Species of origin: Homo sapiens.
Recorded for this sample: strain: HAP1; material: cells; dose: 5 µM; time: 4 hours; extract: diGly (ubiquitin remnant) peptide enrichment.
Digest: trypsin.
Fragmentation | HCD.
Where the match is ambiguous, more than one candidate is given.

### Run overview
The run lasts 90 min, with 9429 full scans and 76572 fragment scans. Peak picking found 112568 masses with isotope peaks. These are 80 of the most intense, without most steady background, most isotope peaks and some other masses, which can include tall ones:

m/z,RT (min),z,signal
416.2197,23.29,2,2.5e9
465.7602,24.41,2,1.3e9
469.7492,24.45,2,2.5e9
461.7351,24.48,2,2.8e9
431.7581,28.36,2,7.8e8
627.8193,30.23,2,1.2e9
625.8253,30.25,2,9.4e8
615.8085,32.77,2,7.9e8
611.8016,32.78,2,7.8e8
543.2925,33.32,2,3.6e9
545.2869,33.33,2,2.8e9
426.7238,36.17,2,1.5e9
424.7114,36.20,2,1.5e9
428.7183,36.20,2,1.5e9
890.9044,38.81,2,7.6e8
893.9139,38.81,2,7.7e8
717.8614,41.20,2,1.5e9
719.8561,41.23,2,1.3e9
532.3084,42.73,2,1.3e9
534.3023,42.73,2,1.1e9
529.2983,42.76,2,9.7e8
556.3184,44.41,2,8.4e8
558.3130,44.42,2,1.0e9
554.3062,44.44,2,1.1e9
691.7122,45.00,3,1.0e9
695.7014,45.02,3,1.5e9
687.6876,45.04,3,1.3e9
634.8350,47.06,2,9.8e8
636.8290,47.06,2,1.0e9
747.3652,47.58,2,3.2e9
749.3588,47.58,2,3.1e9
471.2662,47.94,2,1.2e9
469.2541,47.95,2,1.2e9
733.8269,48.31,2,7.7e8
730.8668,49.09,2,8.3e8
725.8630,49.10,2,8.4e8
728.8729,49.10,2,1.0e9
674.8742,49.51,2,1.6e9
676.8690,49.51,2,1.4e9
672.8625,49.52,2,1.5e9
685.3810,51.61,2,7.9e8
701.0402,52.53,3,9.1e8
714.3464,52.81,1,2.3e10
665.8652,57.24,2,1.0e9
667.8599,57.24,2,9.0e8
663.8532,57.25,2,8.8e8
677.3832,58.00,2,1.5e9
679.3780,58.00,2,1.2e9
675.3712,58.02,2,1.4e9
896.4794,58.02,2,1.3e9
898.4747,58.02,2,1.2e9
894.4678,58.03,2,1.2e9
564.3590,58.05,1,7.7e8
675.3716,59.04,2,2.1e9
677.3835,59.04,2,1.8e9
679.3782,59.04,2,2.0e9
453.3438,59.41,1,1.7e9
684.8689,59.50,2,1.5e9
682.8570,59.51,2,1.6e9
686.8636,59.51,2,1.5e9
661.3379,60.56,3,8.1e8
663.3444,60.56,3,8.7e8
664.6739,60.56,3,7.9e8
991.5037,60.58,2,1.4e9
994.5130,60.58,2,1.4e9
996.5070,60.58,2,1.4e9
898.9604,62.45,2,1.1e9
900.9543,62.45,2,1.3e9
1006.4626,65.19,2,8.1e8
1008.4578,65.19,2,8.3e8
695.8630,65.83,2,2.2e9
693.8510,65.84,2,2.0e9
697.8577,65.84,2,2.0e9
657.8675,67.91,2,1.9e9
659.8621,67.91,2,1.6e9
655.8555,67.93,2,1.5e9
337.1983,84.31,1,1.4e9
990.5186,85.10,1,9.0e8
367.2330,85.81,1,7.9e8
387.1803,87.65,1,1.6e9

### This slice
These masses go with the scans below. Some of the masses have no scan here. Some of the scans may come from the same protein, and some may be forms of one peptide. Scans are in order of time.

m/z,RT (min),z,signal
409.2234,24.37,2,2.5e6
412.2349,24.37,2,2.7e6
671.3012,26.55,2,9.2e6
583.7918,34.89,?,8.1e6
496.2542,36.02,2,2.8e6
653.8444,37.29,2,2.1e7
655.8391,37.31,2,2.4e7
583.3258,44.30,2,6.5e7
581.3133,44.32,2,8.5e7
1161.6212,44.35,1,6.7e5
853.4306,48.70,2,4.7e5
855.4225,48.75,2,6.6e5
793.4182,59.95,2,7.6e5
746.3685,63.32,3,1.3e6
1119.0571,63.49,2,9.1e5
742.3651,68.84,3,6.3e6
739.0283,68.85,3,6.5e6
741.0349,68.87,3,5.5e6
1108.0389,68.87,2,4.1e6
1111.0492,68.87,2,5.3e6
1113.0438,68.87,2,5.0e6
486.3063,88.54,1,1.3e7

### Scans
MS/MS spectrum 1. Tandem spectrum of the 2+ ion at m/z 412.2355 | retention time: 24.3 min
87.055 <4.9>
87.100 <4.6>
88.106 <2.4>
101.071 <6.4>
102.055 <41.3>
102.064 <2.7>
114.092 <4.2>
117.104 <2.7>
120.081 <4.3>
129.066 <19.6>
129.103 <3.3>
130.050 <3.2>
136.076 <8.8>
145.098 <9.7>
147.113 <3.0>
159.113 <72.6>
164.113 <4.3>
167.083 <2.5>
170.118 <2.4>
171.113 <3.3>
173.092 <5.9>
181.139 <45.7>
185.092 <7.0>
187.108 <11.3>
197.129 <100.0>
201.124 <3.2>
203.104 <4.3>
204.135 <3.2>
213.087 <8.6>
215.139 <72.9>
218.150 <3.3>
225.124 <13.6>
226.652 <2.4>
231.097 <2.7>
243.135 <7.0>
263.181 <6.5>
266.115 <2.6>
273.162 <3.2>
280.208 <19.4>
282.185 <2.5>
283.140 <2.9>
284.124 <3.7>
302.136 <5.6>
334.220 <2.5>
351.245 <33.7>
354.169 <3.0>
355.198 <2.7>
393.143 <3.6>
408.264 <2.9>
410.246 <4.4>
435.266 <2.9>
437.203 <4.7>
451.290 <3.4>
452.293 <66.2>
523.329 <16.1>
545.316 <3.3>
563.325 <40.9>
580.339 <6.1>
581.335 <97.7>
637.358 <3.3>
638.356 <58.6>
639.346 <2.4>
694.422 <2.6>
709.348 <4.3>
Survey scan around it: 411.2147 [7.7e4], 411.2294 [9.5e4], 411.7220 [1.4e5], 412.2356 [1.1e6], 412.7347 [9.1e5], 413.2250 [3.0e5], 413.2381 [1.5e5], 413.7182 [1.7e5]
Best match: ELEATVR(+6)
Certainty: favoured
Runners-up: ELETAVR(+6) (outside chance)
These differ by one swap of neighbours.
Protein: Xin actin-binding repeat-containing protein 1 (XIRP1, Q702N8), if the peptide is right
What each peak is for the first candidate:
* 581.335 = y5
* 215.139 = a2
* 452.293 = y4
* 181.139 = y1
* 102.055 = a1
* 563.325 = y5-H2O
* 280.208 = y2
* 225.124 = b2-H2O
* 145.098 = AT-CO internal
* 243.135 = b2
* 263.181 = y2-NH3
* 173.092 = AT internal
* 302.136 = EAT internal
* 164.113 = y1-NH3
* 284.124 = EAT-H2O internal
* 201.124 = TV internal
* 354.169 = b3-H2O
* 435.266 = y4-NH3
* 694.422 = y6
* 226.652 = y4^2

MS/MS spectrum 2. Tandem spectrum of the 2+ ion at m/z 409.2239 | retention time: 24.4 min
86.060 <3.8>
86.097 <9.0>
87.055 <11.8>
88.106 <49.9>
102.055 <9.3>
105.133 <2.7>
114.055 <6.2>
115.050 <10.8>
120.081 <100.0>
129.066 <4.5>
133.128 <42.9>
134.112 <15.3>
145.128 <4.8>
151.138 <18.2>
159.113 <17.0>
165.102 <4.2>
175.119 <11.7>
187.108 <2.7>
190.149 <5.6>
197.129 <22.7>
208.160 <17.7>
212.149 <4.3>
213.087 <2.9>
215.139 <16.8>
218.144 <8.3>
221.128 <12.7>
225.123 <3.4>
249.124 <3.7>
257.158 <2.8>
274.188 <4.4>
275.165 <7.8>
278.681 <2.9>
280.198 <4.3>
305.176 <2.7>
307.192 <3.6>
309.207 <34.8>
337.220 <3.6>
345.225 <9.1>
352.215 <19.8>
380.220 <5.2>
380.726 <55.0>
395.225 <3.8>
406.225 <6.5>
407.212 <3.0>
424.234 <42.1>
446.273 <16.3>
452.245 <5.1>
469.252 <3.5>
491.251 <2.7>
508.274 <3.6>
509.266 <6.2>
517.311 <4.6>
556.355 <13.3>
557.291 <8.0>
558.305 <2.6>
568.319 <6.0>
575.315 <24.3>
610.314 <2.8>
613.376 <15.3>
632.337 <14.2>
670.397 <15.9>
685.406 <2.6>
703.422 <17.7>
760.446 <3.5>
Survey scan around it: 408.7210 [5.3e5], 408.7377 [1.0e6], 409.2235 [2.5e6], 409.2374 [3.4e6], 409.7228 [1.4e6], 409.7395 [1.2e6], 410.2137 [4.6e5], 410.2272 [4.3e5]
Best match: ELEATVR
Certainty: probable
Protein: Xin actin-binding repeat-containing protein 1 (XIRP1, Q702N8)
What each peak is:
* 575.315 = y5
* 215.139 = a2
* 446.273 = y4
* 670.397 = y6-H2O
* 175.119 = y1
* 102.055 = a1
* 86.097 = immonium L/I
* 274.188 = y2
* 225.123 = b2-H2O
* 257.158 = y2-NH3

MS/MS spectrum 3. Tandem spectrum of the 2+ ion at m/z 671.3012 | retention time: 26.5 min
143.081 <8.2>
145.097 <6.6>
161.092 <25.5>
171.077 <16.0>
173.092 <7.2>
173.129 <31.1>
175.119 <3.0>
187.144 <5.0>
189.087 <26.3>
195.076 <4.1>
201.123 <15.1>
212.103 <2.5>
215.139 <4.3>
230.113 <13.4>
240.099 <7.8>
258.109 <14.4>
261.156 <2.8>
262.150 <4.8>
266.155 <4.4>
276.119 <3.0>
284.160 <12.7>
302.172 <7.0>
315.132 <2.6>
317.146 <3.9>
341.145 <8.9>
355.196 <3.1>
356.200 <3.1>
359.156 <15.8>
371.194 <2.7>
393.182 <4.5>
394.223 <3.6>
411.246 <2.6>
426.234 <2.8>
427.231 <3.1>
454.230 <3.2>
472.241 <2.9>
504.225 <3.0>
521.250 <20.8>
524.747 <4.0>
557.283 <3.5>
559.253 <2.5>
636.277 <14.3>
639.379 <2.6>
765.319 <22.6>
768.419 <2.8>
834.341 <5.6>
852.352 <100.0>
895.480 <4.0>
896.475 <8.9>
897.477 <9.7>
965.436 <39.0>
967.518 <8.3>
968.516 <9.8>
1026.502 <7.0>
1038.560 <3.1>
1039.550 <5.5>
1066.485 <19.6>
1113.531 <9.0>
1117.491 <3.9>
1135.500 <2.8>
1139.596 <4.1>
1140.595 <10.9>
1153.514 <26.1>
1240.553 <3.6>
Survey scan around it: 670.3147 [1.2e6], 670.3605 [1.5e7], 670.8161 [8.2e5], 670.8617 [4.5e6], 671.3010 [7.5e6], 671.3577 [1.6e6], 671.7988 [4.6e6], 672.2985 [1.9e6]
Best match: TSSTLSEDQMSR
Certainty: secure
Protein: Phosphatidylinositol 3-kinase catalytic subunit type 3 (PIK3C3, Q8NEB9)
What each peak is:
* 852.352 = y7
* 965.436 = y8
* 173.129 = LS-CO internal
* 189.087 = b2
* 1153.514 = y10
* 161.092 = a2
* 765.319 = y6
* 521.250 = y4
* 1066.485 = y9
* 171.077 = b2-H2O
* 359.156 = b4-H2O
* 201.123 = LS internal
* 258.109 = b3-H2O
* 636.277 = y5
* 284.160 = STL-H2O internal
* 302.172 = STL internal
* 834.341 = y7-H2O
* 187.144 = TL-CO internal
* 262.150 = y2
* 215.139 = TL internal
* 1240.553 = y11
* 175.119 = y1
* 276.119 = b3
* 504.225 = y4-NH3
* 472.241 = b5-H2O
* 1135.500 = y10-H2O

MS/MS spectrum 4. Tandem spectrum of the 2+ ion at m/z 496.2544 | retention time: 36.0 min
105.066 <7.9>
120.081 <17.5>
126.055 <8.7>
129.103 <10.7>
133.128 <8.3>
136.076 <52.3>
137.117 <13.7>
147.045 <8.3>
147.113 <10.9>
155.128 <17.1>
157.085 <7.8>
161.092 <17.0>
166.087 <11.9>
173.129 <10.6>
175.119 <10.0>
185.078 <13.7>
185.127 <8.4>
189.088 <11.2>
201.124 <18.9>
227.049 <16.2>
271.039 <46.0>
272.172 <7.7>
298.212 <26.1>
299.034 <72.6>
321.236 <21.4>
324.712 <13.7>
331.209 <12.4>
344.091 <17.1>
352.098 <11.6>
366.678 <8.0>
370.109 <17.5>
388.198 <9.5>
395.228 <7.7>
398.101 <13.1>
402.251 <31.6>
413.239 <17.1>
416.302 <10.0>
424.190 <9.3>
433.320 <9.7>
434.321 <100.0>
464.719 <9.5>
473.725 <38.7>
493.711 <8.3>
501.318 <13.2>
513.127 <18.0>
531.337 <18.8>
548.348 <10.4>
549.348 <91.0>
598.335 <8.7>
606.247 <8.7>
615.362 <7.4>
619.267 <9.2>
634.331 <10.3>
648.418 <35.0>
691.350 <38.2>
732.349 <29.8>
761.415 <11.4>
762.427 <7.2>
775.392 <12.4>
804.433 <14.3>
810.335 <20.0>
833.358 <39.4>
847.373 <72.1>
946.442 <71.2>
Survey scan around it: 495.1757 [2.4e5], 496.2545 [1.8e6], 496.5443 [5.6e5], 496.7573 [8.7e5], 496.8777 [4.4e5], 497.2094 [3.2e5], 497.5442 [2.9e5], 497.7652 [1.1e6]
Best match: C[+125.0477]DVDIR[+10.0083]K[+8.0142]
Certainty: favoured
Protein: Actin, cytoplasmic 2 (ACTG1, P63261) (or a close relative), if the peptide is right
What each peak is:
* 434.321 = y3
* 549.348 = y4
* 648.418 = y5
* 321.236 = y2
* 531.337 = y4-H2O
* 344.091 = b2
* 155.128 = y1
* 137.117 = y1-H2O
* 324.712 = y5^2
* 395.228 = DIR[+10.0083] internal

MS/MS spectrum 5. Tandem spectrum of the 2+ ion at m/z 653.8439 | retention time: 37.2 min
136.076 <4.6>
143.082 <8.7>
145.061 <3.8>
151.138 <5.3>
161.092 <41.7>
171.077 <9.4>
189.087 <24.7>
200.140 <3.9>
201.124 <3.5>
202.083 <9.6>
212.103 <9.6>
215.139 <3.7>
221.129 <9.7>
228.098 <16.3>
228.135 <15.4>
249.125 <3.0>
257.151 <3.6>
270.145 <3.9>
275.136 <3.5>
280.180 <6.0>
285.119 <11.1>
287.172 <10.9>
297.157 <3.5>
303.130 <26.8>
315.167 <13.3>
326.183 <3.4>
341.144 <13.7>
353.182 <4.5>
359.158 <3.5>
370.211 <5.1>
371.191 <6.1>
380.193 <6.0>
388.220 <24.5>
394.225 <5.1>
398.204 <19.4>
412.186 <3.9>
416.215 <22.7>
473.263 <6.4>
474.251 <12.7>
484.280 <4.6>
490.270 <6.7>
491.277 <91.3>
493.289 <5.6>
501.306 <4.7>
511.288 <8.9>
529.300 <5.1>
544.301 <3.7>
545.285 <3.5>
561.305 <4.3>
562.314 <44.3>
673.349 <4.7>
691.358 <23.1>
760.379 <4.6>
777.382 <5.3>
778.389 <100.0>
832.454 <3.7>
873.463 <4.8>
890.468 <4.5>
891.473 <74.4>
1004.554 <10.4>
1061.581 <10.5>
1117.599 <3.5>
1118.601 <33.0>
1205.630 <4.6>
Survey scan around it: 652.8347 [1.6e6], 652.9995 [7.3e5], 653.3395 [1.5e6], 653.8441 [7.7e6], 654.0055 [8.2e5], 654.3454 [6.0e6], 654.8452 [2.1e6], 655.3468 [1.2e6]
Best match: TSGGLLSEAPNEK(+4)
Certainty: secure
Protein: Ribosome biogenesis protein NOP53 (NOP53, Q9NZM5)
What each peak is:
* 778.389 = y7
* 491.277 = y4
* 891.473 = y8
* 562.314 = y5
* 161.092 = a2
* 1118.601 = y11
* 303.130 = b4
* 189.087 = b2
* 388.220 = a5
* 691.358 = y6
* 416.215 = b5
* 398.204 = b5-H2O
* 228.098 = b3-H2O
* 228.135 = GGL internal
* 341.144 = PNE internal
* 315.167 = SGGL internal
* 474.251 = y4-NH3
* 285.119 = b4-H2O
* 1061.581 = y10
* 1004.554 = y9
* 202.083 = SGG internal
* 212.103 = PN internal
* 171.077 = b2-H2O
* 511.288 = b6-H2O
* 473.263 = y4-H2O
* 280.180 = y2
* 151.138 = y1
* 529.300 = b6
* 394.225 = y3
* 873.463 = y8-H2O
* 673.349 = y6-H2O
* 501.306 = a6
* 760.379 = y7-H2O
* 1205.630 = y12
* 412.186 = EAPN internal
* 145.061 = SG internal
* 544.301 = y5-H2O
* 545.285 = y5-NH3
* 275.136 = a4
* 201.124 = LS internal

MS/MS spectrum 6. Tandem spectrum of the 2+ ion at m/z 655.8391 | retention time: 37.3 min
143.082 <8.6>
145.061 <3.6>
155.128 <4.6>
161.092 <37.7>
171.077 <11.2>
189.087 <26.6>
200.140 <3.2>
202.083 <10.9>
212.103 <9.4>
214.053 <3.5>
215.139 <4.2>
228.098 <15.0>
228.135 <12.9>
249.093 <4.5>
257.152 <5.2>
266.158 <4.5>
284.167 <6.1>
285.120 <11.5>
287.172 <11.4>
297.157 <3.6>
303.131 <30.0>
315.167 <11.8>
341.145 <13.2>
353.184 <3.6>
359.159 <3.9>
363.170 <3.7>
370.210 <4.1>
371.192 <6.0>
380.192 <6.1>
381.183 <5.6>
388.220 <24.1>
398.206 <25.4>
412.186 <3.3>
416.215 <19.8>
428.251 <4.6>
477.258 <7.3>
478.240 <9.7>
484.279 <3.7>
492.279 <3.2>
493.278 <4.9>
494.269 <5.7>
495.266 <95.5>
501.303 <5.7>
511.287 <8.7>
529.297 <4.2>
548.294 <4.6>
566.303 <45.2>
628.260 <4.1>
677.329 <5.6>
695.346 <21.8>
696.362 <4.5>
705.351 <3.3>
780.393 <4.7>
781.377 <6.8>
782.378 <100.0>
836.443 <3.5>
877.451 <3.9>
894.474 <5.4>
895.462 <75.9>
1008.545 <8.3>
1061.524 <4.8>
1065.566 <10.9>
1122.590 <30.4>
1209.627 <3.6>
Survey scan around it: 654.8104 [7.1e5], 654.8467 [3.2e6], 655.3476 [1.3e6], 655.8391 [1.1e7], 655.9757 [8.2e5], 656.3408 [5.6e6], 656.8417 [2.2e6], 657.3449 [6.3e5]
Relative to scan 5, this peptide measures about 3.99 Da heavier. Recurring here: that scan's b2, b4, b5 and b6. Moved by the same mass: scan 5's y1 to 155.128, y2 to 284.167, y4 to 495.266, y5 to 566.303, y6 to 695.346.
Best match: TSGGLLSEAPNEK(+8)
Certainty: secure
Protein: Ribosome biogenesis protein NOP53 (NOP53, Q9NZM5)
What each peak is:
* 782.378 = y7
* 495.266 = y4
* 895.462 = y8
* 566.303 = y5
* 161.092 = a2
* 1122.590 = y11
* 303.131 = b4
* 189.087 = b2
* 388.220 = a5
* 695.346 = y6
* 416.215 = b5
* 228.098 = b3-H2O
* 341.145 = PNE internal
* 228.135 = GGL internal
* 315.167 = SGGL internal
* 285.120 = b4-H2O
* 171.077 = b2-H2O
* 202.083 = SGG internal
* 1065.566 = y10
* 478.240 = y4-NH3
* 212.103 = PN internal
* 511.287 = b6-H2O
* 1008.545 = y9
* 477.258 = y4-H2O
* 284.167 = y2
* 501.303 = a6
* 677.329 = y6-H2O
* 381.183 = y3-NH3
* 155.128 = y1
* 548.294 = y5-H2O
* 266.158 = y2-H2O
* 529.297 = b6
* 877.451 = y8-H2O
* 145.061 = SG internal
* 1209.627 = y12
* 412.186 = EAPN internal

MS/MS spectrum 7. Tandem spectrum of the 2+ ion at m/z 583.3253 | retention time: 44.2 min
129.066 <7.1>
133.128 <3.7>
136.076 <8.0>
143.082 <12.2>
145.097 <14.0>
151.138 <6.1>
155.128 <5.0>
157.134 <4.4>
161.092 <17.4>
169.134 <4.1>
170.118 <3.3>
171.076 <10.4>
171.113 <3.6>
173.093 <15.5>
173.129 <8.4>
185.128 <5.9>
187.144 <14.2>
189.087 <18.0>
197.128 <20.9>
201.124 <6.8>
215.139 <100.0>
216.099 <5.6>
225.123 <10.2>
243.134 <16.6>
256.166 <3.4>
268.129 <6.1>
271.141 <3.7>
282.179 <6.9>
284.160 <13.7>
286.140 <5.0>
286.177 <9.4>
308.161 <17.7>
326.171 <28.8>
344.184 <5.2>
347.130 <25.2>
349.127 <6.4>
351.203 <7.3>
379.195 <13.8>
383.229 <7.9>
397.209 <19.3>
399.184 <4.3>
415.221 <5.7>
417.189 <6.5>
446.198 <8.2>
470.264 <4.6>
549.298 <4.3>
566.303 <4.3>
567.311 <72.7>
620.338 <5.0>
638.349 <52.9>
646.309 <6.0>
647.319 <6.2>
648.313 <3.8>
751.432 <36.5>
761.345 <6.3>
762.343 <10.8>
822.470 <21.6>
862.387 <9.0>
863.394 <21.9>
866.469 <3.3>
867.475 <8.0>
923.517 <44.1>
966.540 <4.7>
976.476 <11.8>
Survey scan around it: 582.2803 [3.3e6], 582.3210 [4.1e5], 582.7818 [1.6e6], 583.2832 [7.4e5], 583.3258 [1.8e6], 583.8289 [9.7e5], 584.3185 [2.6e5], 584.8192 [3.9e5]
Best match: EITALAPSTMK(+4)
Certainty: secure
Protein: Actin, cytoplasmic 2 (ACTG1, P63261) (or a close relative)
What each peak is:
* 215.139 = a2
* 567.311 = y5
* 638.349 = y6
* 923.517 = y9
* 751.432 = y7
* 326.171 = b3-H2O
* 822.470 = y8
* 397.209 = b4-H2O
* 189.087 = ST internal
* 161.092 = ST-CO internal
* 243.134 = b2
* 173.093 = TA internal
* 145.097 = TA-CO internal
* 284.160 = y5^2
* 171.076 = ST-H2O internal
* 225.123 = b2-H2O
* 286.177 = ITA internal
* 383.229 = y3
* 282.179 = y2
* 151.138 = y1
* 268.129 = PST-H2O internal
* 185.128 = AL internal
* 415.221 = b4
* 344.184 = b3
* 620.338 = y6-H2O
* 286.140 = PST internal
* 470.264 = y4
* 157.134 = AL-CO internal
* 549.298 = y5-H2O
* 133.128 = y1-H2O
* 256.166 = ALA internal
* 866.469 = b9-H2O

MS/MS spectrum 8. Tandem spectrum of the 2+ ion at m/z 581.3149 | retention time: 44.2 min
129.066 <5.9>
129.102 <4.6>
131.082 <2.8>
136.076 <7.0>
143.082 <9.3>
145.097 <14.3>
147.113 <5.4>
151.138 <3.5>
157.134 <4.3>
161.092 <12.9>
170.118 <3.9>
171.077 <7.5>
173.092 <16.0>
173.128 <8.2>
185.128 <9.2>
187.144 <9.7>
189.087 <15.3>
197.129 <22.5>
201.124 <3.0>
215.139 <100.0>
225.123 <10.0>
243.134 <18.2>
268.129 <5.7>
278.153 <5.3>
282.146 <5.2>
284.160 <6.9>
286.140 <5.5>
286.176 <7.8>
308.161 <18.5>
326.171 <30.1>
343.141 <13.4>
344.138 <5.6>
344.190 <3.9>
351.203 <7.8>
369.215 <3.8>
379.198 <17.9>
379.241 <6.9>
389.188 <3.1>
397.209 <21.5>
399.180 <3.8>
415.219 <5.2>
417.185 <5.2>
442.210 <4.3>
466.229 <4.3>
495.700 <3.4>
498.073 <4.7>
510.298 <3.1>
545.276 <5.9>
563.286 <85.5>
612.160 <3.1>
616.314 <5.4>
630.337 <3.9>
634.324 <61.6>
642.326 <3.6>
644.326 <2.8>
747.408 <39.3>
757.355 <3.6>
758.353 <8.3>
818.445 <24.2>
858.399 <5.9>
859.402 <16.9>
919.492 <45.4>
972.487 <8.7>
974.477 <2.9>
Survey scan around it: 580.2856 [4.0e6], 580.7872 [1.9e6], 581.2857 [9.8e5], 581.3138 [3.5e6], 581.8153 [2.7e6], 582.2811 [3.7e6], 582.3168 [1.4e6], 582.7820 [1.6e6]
Compared with scan 7, this peptide measures about 4.02 Da lighter. The peaks in common include scan 7's b2 and b4. Shifted by that mass, divided by the ion's charge: that scan's y1 to 147.113, y2 to 278.153, y3 to 379.198, y5 to 563.286, y5^2 to 282.146.
Best match: EITALAPSTMK
Certainty: secure
Protein: Actin, cytoplasmic 2 (ACTG1, P63261) (or a close relative)
What each peak is:
* 215.139 = a2
* 563.286 = y5
* 634.324 = y6
* 919.492 = y9
* 747.408 = y7
* 326.171 = b3-H2O
* 818.445 = y8
* 397.209 = b4-H2O
* 243.134 = b2
* 379.198 = y3
* 173.092 = TA internal
* 189.087 = ST internal
* 145.097 = TA-CO internal
* 161.092 = ST-CO internal
* 225.123 = b2-H2O
* 185.128 = AL internal
* 286.176 = ITA internal
* 171.077 = ST-H2O internal
* 545.276 = y5-H2O
* 268.129 = PST-H2O internal
* 286.140 = PST internal
* 616.314 = y6-H2O
* 147.113 = y1
* 278.153 = y2
* 415.219 = b4
* 282.146 = y5^2
* 129.102 = y1-H2O
* 466.229 = y4
* 157.134 = AL-CO internal
* 369.215 = LAPS internal
* 510.298 = b5-H2O

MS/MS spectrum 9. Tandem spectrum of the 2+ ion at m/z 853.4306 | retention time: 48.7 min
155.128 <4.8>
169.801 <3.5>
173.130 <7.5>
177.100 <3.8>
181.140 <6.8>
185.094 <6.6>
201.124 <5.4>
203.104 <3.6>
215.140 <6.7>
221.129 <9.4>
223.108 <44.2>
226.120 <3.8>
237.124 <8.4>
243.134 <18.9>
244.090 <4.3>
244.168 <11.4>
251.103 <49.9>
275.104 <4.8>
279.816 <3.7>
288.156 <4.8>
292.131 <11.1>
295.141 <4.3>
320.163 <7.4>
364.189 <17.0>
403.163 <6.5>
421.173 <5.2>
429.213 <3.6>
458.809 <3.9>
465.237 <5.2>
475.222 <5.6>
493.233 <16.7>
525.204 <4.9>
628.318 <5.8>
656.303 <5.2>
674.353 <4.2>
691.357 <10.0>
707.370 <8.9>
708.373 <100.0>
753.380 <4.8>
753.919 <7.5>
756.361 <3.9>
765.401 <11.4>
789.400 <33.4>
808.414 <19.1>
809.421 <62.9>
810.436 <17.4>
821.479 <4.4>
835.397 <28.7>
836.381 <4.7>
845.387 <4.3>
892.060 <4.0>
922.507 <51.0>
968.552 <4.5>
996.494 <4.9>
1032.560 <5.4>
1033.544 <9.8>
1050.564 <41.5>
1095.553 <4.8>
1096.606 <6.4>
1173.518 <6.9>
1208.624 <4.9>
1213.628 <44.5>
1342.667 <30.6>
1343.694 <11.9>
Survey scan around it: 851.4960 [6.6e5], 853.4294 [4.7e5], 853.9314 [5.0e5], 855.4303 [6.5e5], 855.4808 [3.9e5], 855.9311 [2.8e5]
Best match: SYIEYQLTPTNTNR(+6)
Certainty: secure
Protein: Sorting nexin-9 (SNX9, Q9Y5X1)
What each peak is:
* 708.373 = y6
* 809.421 = y7
* 922.507 = y8
* 251.103 = b2
* 1213.628 = y10
* 223.108 = a2
* 1050.564 = y9
* 1342.667 = y11
* 243.134 = IE internal
* 364.189 = b3
* 493.233 = b4
* 292.131 = YQ internal
* 691.357 = y6-NH3
* 1033.544 = y9-NH3
* 181.140 = y1
* 215.140 = LT internal
* 403.163 = EYQ-H2O internal
* 475.222 = b4-H2O
* 1032.560 = y9-H2O
* 421.173 = EYQ internal
* 465.237 = a4
* 656.303 = b5
* 1095.553 = b9

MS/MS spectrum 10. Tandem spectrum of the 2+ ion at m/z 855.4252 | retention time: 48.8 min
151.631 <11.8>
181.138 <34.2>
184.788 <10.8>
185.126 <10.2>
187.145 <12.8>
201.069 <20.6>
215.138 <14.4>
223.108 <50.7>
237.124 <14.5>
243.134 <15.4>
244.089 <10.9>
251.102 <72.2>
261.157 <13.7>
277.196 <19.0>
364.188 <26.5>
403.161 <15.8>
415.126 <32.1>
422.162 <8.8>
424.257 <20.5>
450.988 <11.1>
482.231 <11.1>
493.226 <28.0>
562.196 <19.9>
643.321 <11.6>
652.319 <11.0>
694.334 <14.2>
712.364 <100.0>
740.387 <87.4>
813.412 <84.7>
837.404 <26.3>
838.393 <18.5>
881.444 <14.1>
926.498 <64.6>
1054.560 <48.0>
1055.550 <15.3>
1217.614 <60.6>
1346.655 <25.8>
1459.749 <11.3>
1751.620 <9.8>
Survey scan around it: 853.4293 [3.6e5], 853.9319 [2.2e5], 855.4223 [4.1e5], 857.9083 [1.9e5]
Relative to scan 9, this peptide measures about 3.99 Da heavier. Shared peaks include that scan's b2, b3 and b4. Shifted by that mass: that scan's y1 to 185.126, y6 to 712.364, y7 to 813.412, y8 to 926.498, y9 to 1054.560.
Best match: SYIEYQLTPTNTNR(+10)
Certainty: secure
Protein: Sorting nexin-9 (SNX9, Q9Y5X1)
What each peak is:
* 712.364 = y6
* 813.412 = y7
* 251.102 = b2
* 926.498 = y8
* 1217.614 = y10
* 223.108 = a2
* 1054.560 = y9
* 493.226 = b4
* 364.188 = b3
* 1346.655 = y11
* 243.134 = IE internal
* 215.138 = LT internal
* 187.145 = LT-CO internal
* 1459.749 = y12
* 185.126 = y1

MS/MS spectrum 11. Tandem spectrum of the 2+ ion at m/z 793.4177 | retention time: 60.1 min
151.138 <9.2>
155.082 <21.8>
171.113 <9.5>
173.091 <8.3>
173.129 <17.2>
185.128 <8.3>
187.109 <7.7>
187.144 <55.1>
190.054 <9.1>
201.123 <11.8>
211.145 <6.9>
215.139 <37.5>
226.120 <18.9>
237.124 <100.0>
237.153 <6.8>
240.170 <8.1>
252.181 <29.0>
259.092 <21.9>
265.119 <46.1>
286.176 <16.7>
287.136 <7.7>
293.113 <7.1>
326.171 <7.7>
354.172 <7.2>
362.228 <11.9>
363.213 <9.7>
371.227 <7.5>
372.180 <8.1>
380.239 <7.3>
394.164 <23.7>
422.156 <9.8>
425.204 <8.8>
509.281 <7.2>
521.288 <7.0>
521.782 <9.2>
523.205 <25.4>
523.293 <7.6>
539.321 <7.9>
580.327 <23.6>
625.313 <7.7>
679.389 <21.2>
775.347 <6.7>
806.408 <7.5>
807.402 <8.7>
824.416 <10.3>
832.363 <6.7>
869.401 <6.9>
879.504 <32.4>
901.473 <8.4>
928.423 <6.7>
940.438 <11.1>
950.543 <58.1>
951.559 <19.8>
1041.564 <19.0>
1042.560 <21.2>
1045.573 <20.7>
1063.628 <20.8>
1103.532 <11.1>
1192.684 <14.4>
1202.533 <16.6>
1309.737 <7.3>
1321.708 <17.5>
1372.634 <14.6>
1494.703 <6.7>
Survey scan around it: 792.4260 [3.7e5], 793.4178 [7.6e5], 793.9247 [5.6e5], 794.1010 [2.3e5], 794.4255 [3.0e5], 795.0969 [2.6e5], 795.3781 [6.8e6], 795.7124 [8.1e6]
Best match: TYEEIASLVAEQPK(+8)
Certainty: secure
Protein: Sorting nexin-9 (SNX9, Q9Y5X1)
What each peak is:
* 237.124 = a2
* 950.543 = y9
* 265.119 = b2
* 879.504 = y8
* 252.181 = y2
* 523.205 = b4
* 394.164 = b3
* 580.327 = y5
* 259.092 = EE internal
* 679.389 = y6
* 1063.628 = y10
* 226.120 = QP internal
* 1321.708 = y12
* 173.129 = SL-CO internal
* 1192.684 = y11
* 362.228 = y3-H2O
* 201.123 = SL internal
* 422.156 = YEE internal
* 363.213 = y3-NH3
* 171.113 = VA internal
* 185.128 = IA internal
* 372.180 = EEI internal
* 371.227 = ASLV internal
* 380.239 = y3
* 509.281 = y4
* 293.113 = YE internal

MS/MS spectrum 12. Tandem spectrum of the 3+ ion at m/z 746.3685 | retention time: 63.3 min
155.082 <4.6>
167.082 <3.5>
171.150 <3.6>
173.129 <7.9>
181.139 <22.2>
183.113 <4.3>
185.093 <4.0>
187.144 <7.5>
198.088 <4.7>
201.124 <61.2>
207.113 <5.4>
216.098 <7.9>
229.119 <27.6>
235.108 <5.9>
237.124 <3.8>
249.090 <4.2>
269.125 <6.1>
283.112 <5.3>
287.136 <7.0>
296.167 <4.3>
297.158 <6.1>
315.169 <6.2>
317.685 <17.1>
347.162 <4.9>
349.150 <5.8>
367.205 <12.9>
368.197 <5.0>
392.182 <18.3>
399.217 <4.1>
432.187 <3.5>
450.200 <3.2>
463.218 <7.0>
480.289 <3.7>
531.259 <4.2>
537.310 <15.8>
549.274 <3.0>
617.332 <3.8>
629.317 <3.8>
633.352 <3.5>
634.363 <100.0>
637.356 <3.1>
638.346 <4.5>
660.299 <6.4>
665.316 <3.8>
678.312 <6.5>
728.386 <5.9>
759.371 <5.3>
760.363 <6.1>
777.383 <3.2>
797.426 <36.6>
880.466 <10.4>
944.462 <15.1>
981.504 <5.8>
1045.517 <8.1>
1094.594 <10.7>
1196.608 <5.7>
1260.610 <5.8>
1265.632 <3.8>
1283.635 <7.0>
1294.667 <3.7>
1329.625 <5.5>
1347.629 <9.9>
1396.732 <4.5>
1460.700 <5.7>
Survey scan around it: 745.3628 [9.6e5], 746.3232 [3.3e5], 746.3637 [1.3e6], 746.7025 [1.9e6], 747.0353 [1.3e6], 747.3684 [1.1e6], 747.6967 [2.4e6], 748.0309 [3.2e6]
Best match: DLYANTVLSGGTTM(ox)YPGIADR(+6)
Certainty: secure
Protein: Actin, cytoplasmic 2 (ACTG1, P63261) (or a close relative)
What each peak is:
* 634.363 = y6
* 201.124 = a2
* 797.426 = y7
* 229.119 = b2
* 181.139 = y1
* 392.182 = b3
* 317.685 = y6^2
* 537.310 = y5
* 944.462 = y8
* 367.205 = y3
* 880.466 = y8-CH4SO
* 1347.629 = y13
* 1045.517 = y9
* 216.098 = NT internal
* 463.218 = b4
* 287.136 = ANT internal
* 1283.635 = y13-CH4SO
* 678.312 = b6
* 660.299 = b6-H2O
* 315.169 = NTV internal
* 269.125 = ANT-H2O internal
* 297.158 = NTV-H2O internal
* 235.108 = YA internal
* 1260.610 = y12
* 349.150 = YAN internal
* 1196.608 = y12-CH4SO
* 1329.625 = y13-H2O
* 207.113 = YA-CO internal
* 759.371 = b7-H2O
* 198.088 = NT-H2O internal
* 155.082 = PG internal
* 296.167 = y2
* 249.090 = TM(ox) internal
* 399.217 = y7^2
* 665.316 = y13-H2O^2
* 617.332 = y6-NH3
* 480.289 = y4
* 777.383 = b7
* 450.200 = YANT internal

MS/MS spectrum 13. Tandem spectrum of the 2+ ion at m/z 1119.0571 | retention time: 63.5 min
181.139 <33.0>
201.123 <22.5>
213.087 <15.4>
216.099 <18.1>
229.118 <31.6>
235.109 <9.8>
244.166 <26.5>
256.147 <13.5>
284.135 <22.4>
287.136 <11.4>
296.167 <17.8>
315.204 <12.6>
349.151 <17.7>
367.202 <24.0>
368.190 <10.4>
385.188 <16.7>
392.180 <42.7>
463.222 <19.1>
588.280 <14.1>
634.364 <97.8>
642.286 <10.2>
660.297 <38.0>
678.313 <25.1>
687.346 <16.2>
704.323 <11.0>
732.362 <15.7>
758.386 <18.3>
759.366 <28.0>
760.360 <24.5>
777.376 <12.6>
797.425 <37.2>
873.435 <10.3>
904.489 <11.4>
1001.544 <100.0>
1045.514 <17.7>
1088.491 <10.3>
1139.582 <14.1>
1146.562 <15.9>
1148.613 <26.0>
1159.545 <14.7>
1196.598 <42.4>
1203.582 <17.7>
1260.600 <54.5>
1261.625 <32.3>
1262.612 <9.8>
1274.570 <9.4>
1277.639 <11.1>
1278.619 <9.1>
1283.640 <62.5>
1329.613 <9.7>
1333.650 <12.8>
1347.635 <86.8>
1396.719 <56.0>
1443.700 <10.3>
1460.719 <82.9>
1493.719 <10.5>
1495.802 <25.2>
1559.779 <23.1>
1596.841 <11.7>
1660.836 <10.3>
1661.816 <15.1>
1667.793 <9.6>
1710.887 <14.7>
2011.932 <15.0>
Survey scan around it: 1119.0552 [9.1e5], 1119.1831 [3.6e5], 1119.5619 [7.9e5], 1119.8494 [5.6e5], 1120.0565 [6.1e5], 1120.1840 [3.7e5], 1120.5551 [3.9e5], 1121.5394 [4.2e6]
The same neutral mass as scan 12, at another charge and at about the same time. The peaks in common include that scan's y1, y2, y3, y6, y7, y9, y12 and y13.
Best match: DLYANTVLSGGTTM(ox)YPGIADR(+6)
Certainty: probable
Protein: Actin, cytoplasmic 2 (ACTG1, P63261) (or a close relative)
What each peak is:
* 634.364 = y6
* 1347.635 = y13
* 1460.719 = y14
* 1283.640 = y13-CH4SO
* 1396.719 = y14-CH4SO
* 1260.600 = y12
* 392.180 = b3
* 1196.598 = y12-CH4SO
* 660.297 = b6-H2O
* 797.425 = y7
* 181.139 = y1
* 229.118 = b2
* 759.366 = b7-H2O
* 678.313 = b6
* 760.360 = b7-NH3
* 367.202 = y3
* 1559.779 = y15
* 201.123 = a2
* 463.222 = b4
* 216.099 = NT internal
* 296.167 = y2
* 1203.582 = y11
* 349.151 = YAN internal
* 1045.514 = y9
* 1146.562 = y10
* 1710.887 = y17-CH4SO
* 1139.582 = y11-CH4SO
* 777.376 = b7
* 1596.841 = y16-CH4SO
* 287.136 = ANT internal
* 873.435 = b8-NH3
* 1660.836 = y16
* 1443.700 = y14-NH3
* 235.109 = YA internal
* 1329.613 = y13-H2O

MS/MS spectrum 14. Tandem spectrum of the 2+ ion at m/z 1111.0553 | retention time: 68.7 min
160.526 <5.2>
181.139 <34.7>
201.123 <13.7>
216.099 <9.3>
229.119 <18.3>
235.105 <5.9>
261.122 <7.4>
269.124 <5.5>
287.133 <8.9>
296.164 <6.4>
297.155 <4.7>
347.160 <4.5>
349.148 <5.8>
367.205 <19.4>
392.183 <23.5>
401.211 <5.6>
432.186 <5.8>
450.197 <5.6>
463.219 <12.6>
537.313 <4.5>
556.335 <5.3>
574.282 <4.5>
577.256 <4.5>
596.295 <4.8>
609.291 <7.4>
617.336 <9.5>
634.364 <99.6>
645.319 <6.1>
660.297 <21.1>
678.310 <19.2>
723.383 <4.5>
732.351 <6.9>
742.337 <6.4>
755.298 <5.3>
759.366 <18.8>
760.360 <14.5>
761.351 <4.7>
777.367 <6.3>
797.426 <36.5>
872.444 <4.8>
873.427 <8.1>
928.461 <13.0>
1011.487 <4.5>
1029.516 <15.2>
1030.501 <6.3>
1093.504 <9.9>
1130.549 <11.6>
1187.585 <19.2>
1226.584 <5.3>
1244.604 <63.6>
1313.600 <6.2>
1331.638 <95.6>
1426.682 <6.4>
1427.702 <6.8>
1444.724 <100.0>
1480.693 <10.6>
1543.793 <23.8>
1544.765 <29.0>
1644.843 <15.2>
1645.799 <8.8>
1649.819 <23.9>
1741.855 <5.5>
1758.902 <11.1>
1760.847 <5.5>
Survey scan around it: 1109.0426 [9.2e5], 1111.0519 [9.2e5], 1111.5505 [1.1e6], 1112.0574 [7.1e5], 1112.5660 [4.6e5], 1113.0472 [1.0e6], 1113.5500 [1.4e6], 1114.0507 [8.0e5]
Relative to scan 12, this peptide measures about 15.99 Da lighter. Shared peaks include that scan's b4, b6, y1, y2, y3, y5, y6 and y7. Moved by the same mass: that scan's y8 to 928.461, y9 to 1029.516, y12 to 1244.604, y13 to 1331.638.
Best match: DLYANTVLSGGTTMYPGIADR(+6)
Certainty: secure
Protein: Actin, cytoplasmic 2 (ACTG1, P63261) (or a close relative)
What each peak is:
* 1444.724 = y14
* 634.364 = y6
* 1331.638 = y13
* 1244.604 = y12
* 797.426 = y7
* 181.139 = y1
* 1543.793 = y15
* 392.183 = b3
* 660.297 = b6-H2O
* 367.205 = y3
* 1187.585 = y11
* 678.310 = b6
* 759.366 = b7-H2O
* 229.119 = b2
* 1029.516 = y9
* 1644.843 = y16
* 760.360 = b7-NH3
* 201.123 = a2
* 928.461 = y8
* 463.219 = b4
* 617.336 = y6-NH3
* 216.099 = NT internal
* 261.122 = YP internal
* 1427.702 = y14-NH3
* 296.164 = y2
* 349.148 = YAN internal
* 450.197 = YANT internal
* 1741.855 = y17-NH3
* 1226.584 = y12-H2O
* 872.444 = b8-H2O
* 577.256 = b5
* 537.313 = y5

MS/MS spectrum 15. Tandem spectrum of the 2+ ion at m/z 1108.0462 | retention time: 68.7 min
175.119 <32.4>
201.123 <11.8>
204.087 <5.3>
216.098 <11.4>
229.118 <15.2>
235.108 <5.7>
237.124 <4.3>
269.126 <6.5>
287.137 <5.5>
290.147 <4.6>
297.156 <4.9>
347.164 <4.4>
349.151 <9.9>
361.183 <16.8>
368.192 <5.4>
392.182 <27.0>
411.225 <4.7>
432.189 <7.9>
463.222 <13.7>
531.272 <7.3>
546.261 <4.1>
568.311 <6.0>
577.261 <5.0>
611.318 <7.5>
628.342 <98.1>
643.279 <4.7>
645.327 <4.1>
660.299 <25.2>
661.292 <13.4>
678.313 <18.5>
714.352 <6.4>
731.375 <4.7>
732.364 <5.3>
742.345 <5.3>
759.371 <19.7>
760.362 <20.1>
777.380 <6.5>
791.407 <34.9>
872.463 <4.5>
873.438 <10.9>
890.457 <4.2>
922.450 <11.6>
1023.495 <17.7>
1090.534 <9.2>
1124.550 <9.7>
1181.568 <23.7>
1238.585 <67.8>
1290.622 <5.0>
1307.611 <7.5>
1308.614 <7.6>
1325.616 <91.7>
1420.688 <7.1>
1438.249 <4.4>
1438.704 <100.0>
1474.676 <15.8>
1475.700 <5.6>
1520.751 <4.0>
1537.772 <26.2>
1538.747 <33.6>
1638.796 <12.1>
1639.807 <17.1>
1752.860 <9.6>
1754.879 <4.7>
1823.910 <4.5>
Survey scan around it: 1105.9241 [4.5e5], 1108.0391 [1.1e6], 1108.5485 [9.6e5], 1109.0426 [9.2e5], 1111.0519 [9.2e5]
Compared with scan 14, this peptide measures about 6.02 Da lighter. Shared peaks include that scan's b2, b3, b4, b5 and b6. Shifted by that mass: that scan's y1 to 175.119, y2 to 290.147, y3 to 361.183, y6 to 628.342, y7 to 791.407.
Best match: DLYANTVLSGGTTMYPGIADR
Certainty: secure
Protein: Actin, cytoplasmic 2 (ACTG1, P63261) (or a close relative)
What each peak is:
* 1438.704 = y14
* 628.342 = y6
* 1325.616 = y13
* 1238.585 = y12
* 791.407 = y7
* 175.119 = y1
* 392.182 = b3
* 1537.772 = y15
* 660.299 = b6-H2O
* 1181.568 = y11
* 760.362 = b7-NH3
* 759.371 = b7-H2O
* 678.313 = b6
* 1023.495 = y9
* 361.183 = y3
* 229.118 = b2
* 463.222 = b4
* 661.292 = b6-NH3
* 201.123 = a2
* 922.450 = y8
* 216.098 = NT internal
* 873.438 = b8-NH3
* 349.151 = YAN internal
* 1124.550 = y10
* 1752.860 = y17
* 1308.614 = y13-H2O iso1
* 611.318 = y6-NH3
* 1307.611 = y13-H2O
* 1420.688 = y14-H2O
* 777.380 = b7
* 269.126 = ANT-H2O internal
* 235.108 = YA internal
* 287.137 = ANT internal
* 577.261 = b5
* 290.147 = y2
* 1823.910 = y18
* 872.463 = b8-H2O
* 890.457 = b8
* 1520.751 = y15-NH3

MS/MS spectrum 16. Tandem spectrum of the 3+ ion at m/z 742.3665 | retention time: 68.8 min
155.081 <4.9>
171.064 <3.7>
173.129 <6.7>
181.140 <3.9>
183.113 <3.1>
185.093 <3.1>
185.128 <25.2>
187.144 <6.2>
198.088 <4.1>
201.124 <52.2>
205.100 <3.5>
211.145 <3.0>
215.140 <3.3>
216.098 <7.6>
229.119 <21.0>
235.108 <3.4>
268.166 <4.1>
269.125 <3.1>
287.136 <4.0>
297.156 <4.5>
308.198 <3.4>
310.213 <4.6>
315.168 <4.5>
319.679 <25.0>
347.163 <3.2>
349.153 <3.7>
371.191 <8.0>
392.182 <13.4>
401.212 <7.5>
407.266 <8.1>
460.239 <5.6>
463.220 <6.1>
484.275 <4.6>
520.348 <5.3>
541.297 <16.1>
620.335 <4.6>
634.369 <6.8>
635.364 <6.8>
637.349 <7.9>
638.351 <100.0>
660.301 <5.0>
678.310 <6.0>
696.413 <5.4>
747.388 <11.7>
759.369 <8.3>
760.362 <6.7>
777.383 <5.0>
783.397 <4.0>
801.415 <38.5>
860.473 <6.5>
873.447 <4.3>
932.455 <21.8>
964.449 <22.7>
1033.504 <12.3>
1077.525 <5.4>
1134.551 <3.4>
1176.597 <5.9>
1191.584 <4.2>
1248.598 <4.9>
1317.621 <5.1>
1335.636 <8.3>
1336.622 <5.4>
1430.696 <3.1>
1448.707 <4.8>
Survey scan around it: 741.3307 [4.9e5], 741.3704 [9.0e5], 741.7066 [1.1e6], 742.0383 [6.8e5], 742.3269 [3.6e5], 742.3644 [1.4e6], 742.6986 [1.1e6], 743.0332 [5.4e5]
Relative to scan 15, this peptide measures about 10.00 Da heavier. Shared peaks include scan 15's b2, b3, b4, b6 and b7. Shifted by that mass: that scan's y3 to 371.191, y6 to 638.351, y7 to 801.415, y8 to 932.455, y9 to 1033.504.
Best match: DLYANTVLSGGTTMYPGIADR(+10)
Certainty: secure
Protein: Actin, cytoplasmic 2 (ACTG1, P63261) (or a close relative)
What each peak is:
* 638.351 = y6
* 201.124 = a2
* 801.415 = y7
* 185.128 = y1
* 319.679 = y6^2
* 932.455 = y8
* 229.119 = b2
* 541.297 = y5
* 392.182 = b3
* 1033.504 = y9
* 1335.636 = y13
* 759.369 = b7-H2O
* 371.191 = y3
* 216.098 = NT internal
* 401.212 = y7^2
* 463.220 = b4
* 678.310 = b6
* 1317.621 = y13-H2O
* 660.301 = b6-H2O
* 777.383 = b7
* 155.081 = PG internal
* 1248.598 = y12
* 1448.707 = y14
* 484.275 = y4
* 620.335 = y6-H2O
* 297.156 = NTV-H2O internal
* 315.168 = NTV internal
* 1191.584 = y11
* 268.166 = PGI internal
* 198.088 = NT-H2O internal
* 287.136 = ANT internal
* 783.397 = y7-H2O
* 349.153 = YAN internal
* 1134.551 = y10
* 235.108 = YA internal
* 269.125 = ANT-H2O internal
* 1430.696 = y14-H2O

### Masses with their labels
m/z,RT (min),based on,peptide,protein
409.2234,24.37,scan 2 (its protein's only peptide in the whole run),ELEATVR,XIRP1 (rests on one peptide)
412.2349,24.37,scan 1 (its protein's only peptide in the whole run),ELEATVR(+6) (uncertain),"XIRP1, if the peptide is right (rests on one peptide)"
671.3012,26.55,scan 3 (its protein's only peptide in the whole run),TSSTLSEDQMSR,PIK3C3 (rests on one peptide)
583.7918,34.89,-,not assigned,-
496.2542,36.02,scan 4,C[+125.0477]DVDIR[+10.0083]K[+8.0142] (uncertain),"ACTG1 (or a close relative), if the peptide is right"
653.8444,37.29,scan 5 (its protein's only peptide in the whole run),TSGGLLSEAPNEK(+4),NOP53 (rests on one peptide)
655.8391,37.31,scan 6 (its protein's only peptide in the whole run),TSGGLLSEAPNEK(+8),NOP53 (rests on one peptide)
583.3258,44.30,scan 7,EITALAPSTMK(+4),ACTG1 (or a close relative)
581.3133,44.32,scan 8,EITALAPSTMK,ACTG1 (or a close relative)
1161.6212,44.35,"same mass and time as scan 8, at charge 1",EITALAPSTMK,ACTG1 (or a close relative)
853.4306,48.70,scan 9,SYIEYQLTPTNTNR(+6),SNX9
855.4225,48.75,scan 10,SYIEYQLTPTNTNR(+10),SNX9
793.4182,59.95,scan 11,TYEEIASLVAEQPK(+8),SNX9
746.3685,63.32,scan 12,DLYANTVLSGGTTM(ox)YPGIADR(+6),ACTG1 (or a close relative)
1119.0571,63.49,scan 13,DLYANTVLSGGTTM(ox)YPGIADR(+6),ACTG1 (or a close relative)
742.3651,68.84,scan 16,DLYANTVLSGGTTMYPGIADR(+10),ACTG1 (or a close relative)
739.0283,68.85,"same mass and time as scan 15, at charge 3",DLYANTVLSGGTTMYPGIADR,ACTG1 (or a close relative)
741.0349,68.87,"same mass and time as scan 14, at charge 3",DLYANTVLSGGTTMYPGIADR(+6),ACTG1 (or a close relative)
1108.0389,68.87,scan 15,DLYANTVLSGGTTMYPGIADR,ACTG1 (or a close relative)
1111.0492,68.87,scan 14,DLYANTVLSGGTTMYPGIADR(+6),ACTG1 (or a close relative)
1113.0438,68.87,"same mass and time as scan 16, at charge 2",DLYANTVLSGGTTMYPGIADR(+10),ACTG1 (or a close relative)
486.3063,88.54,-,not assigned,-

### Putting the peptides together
- Scans 7, 8, 12, 13, 14, 15 and 16: 2 peptides of Actin, cytoplasmic 2 (ACTG1, P63261). These scans cover residues 292-312 and 316-326 of its 375 residues. Each could also come from a close relative. Scan 4 may belong here too.
- Scans 9, 10 and 11: 2 peptides of Sorting nexin-9 (SNX9, Q9Y5X1). These scans cover residues 268-281 and 470-483 of its 595 residues.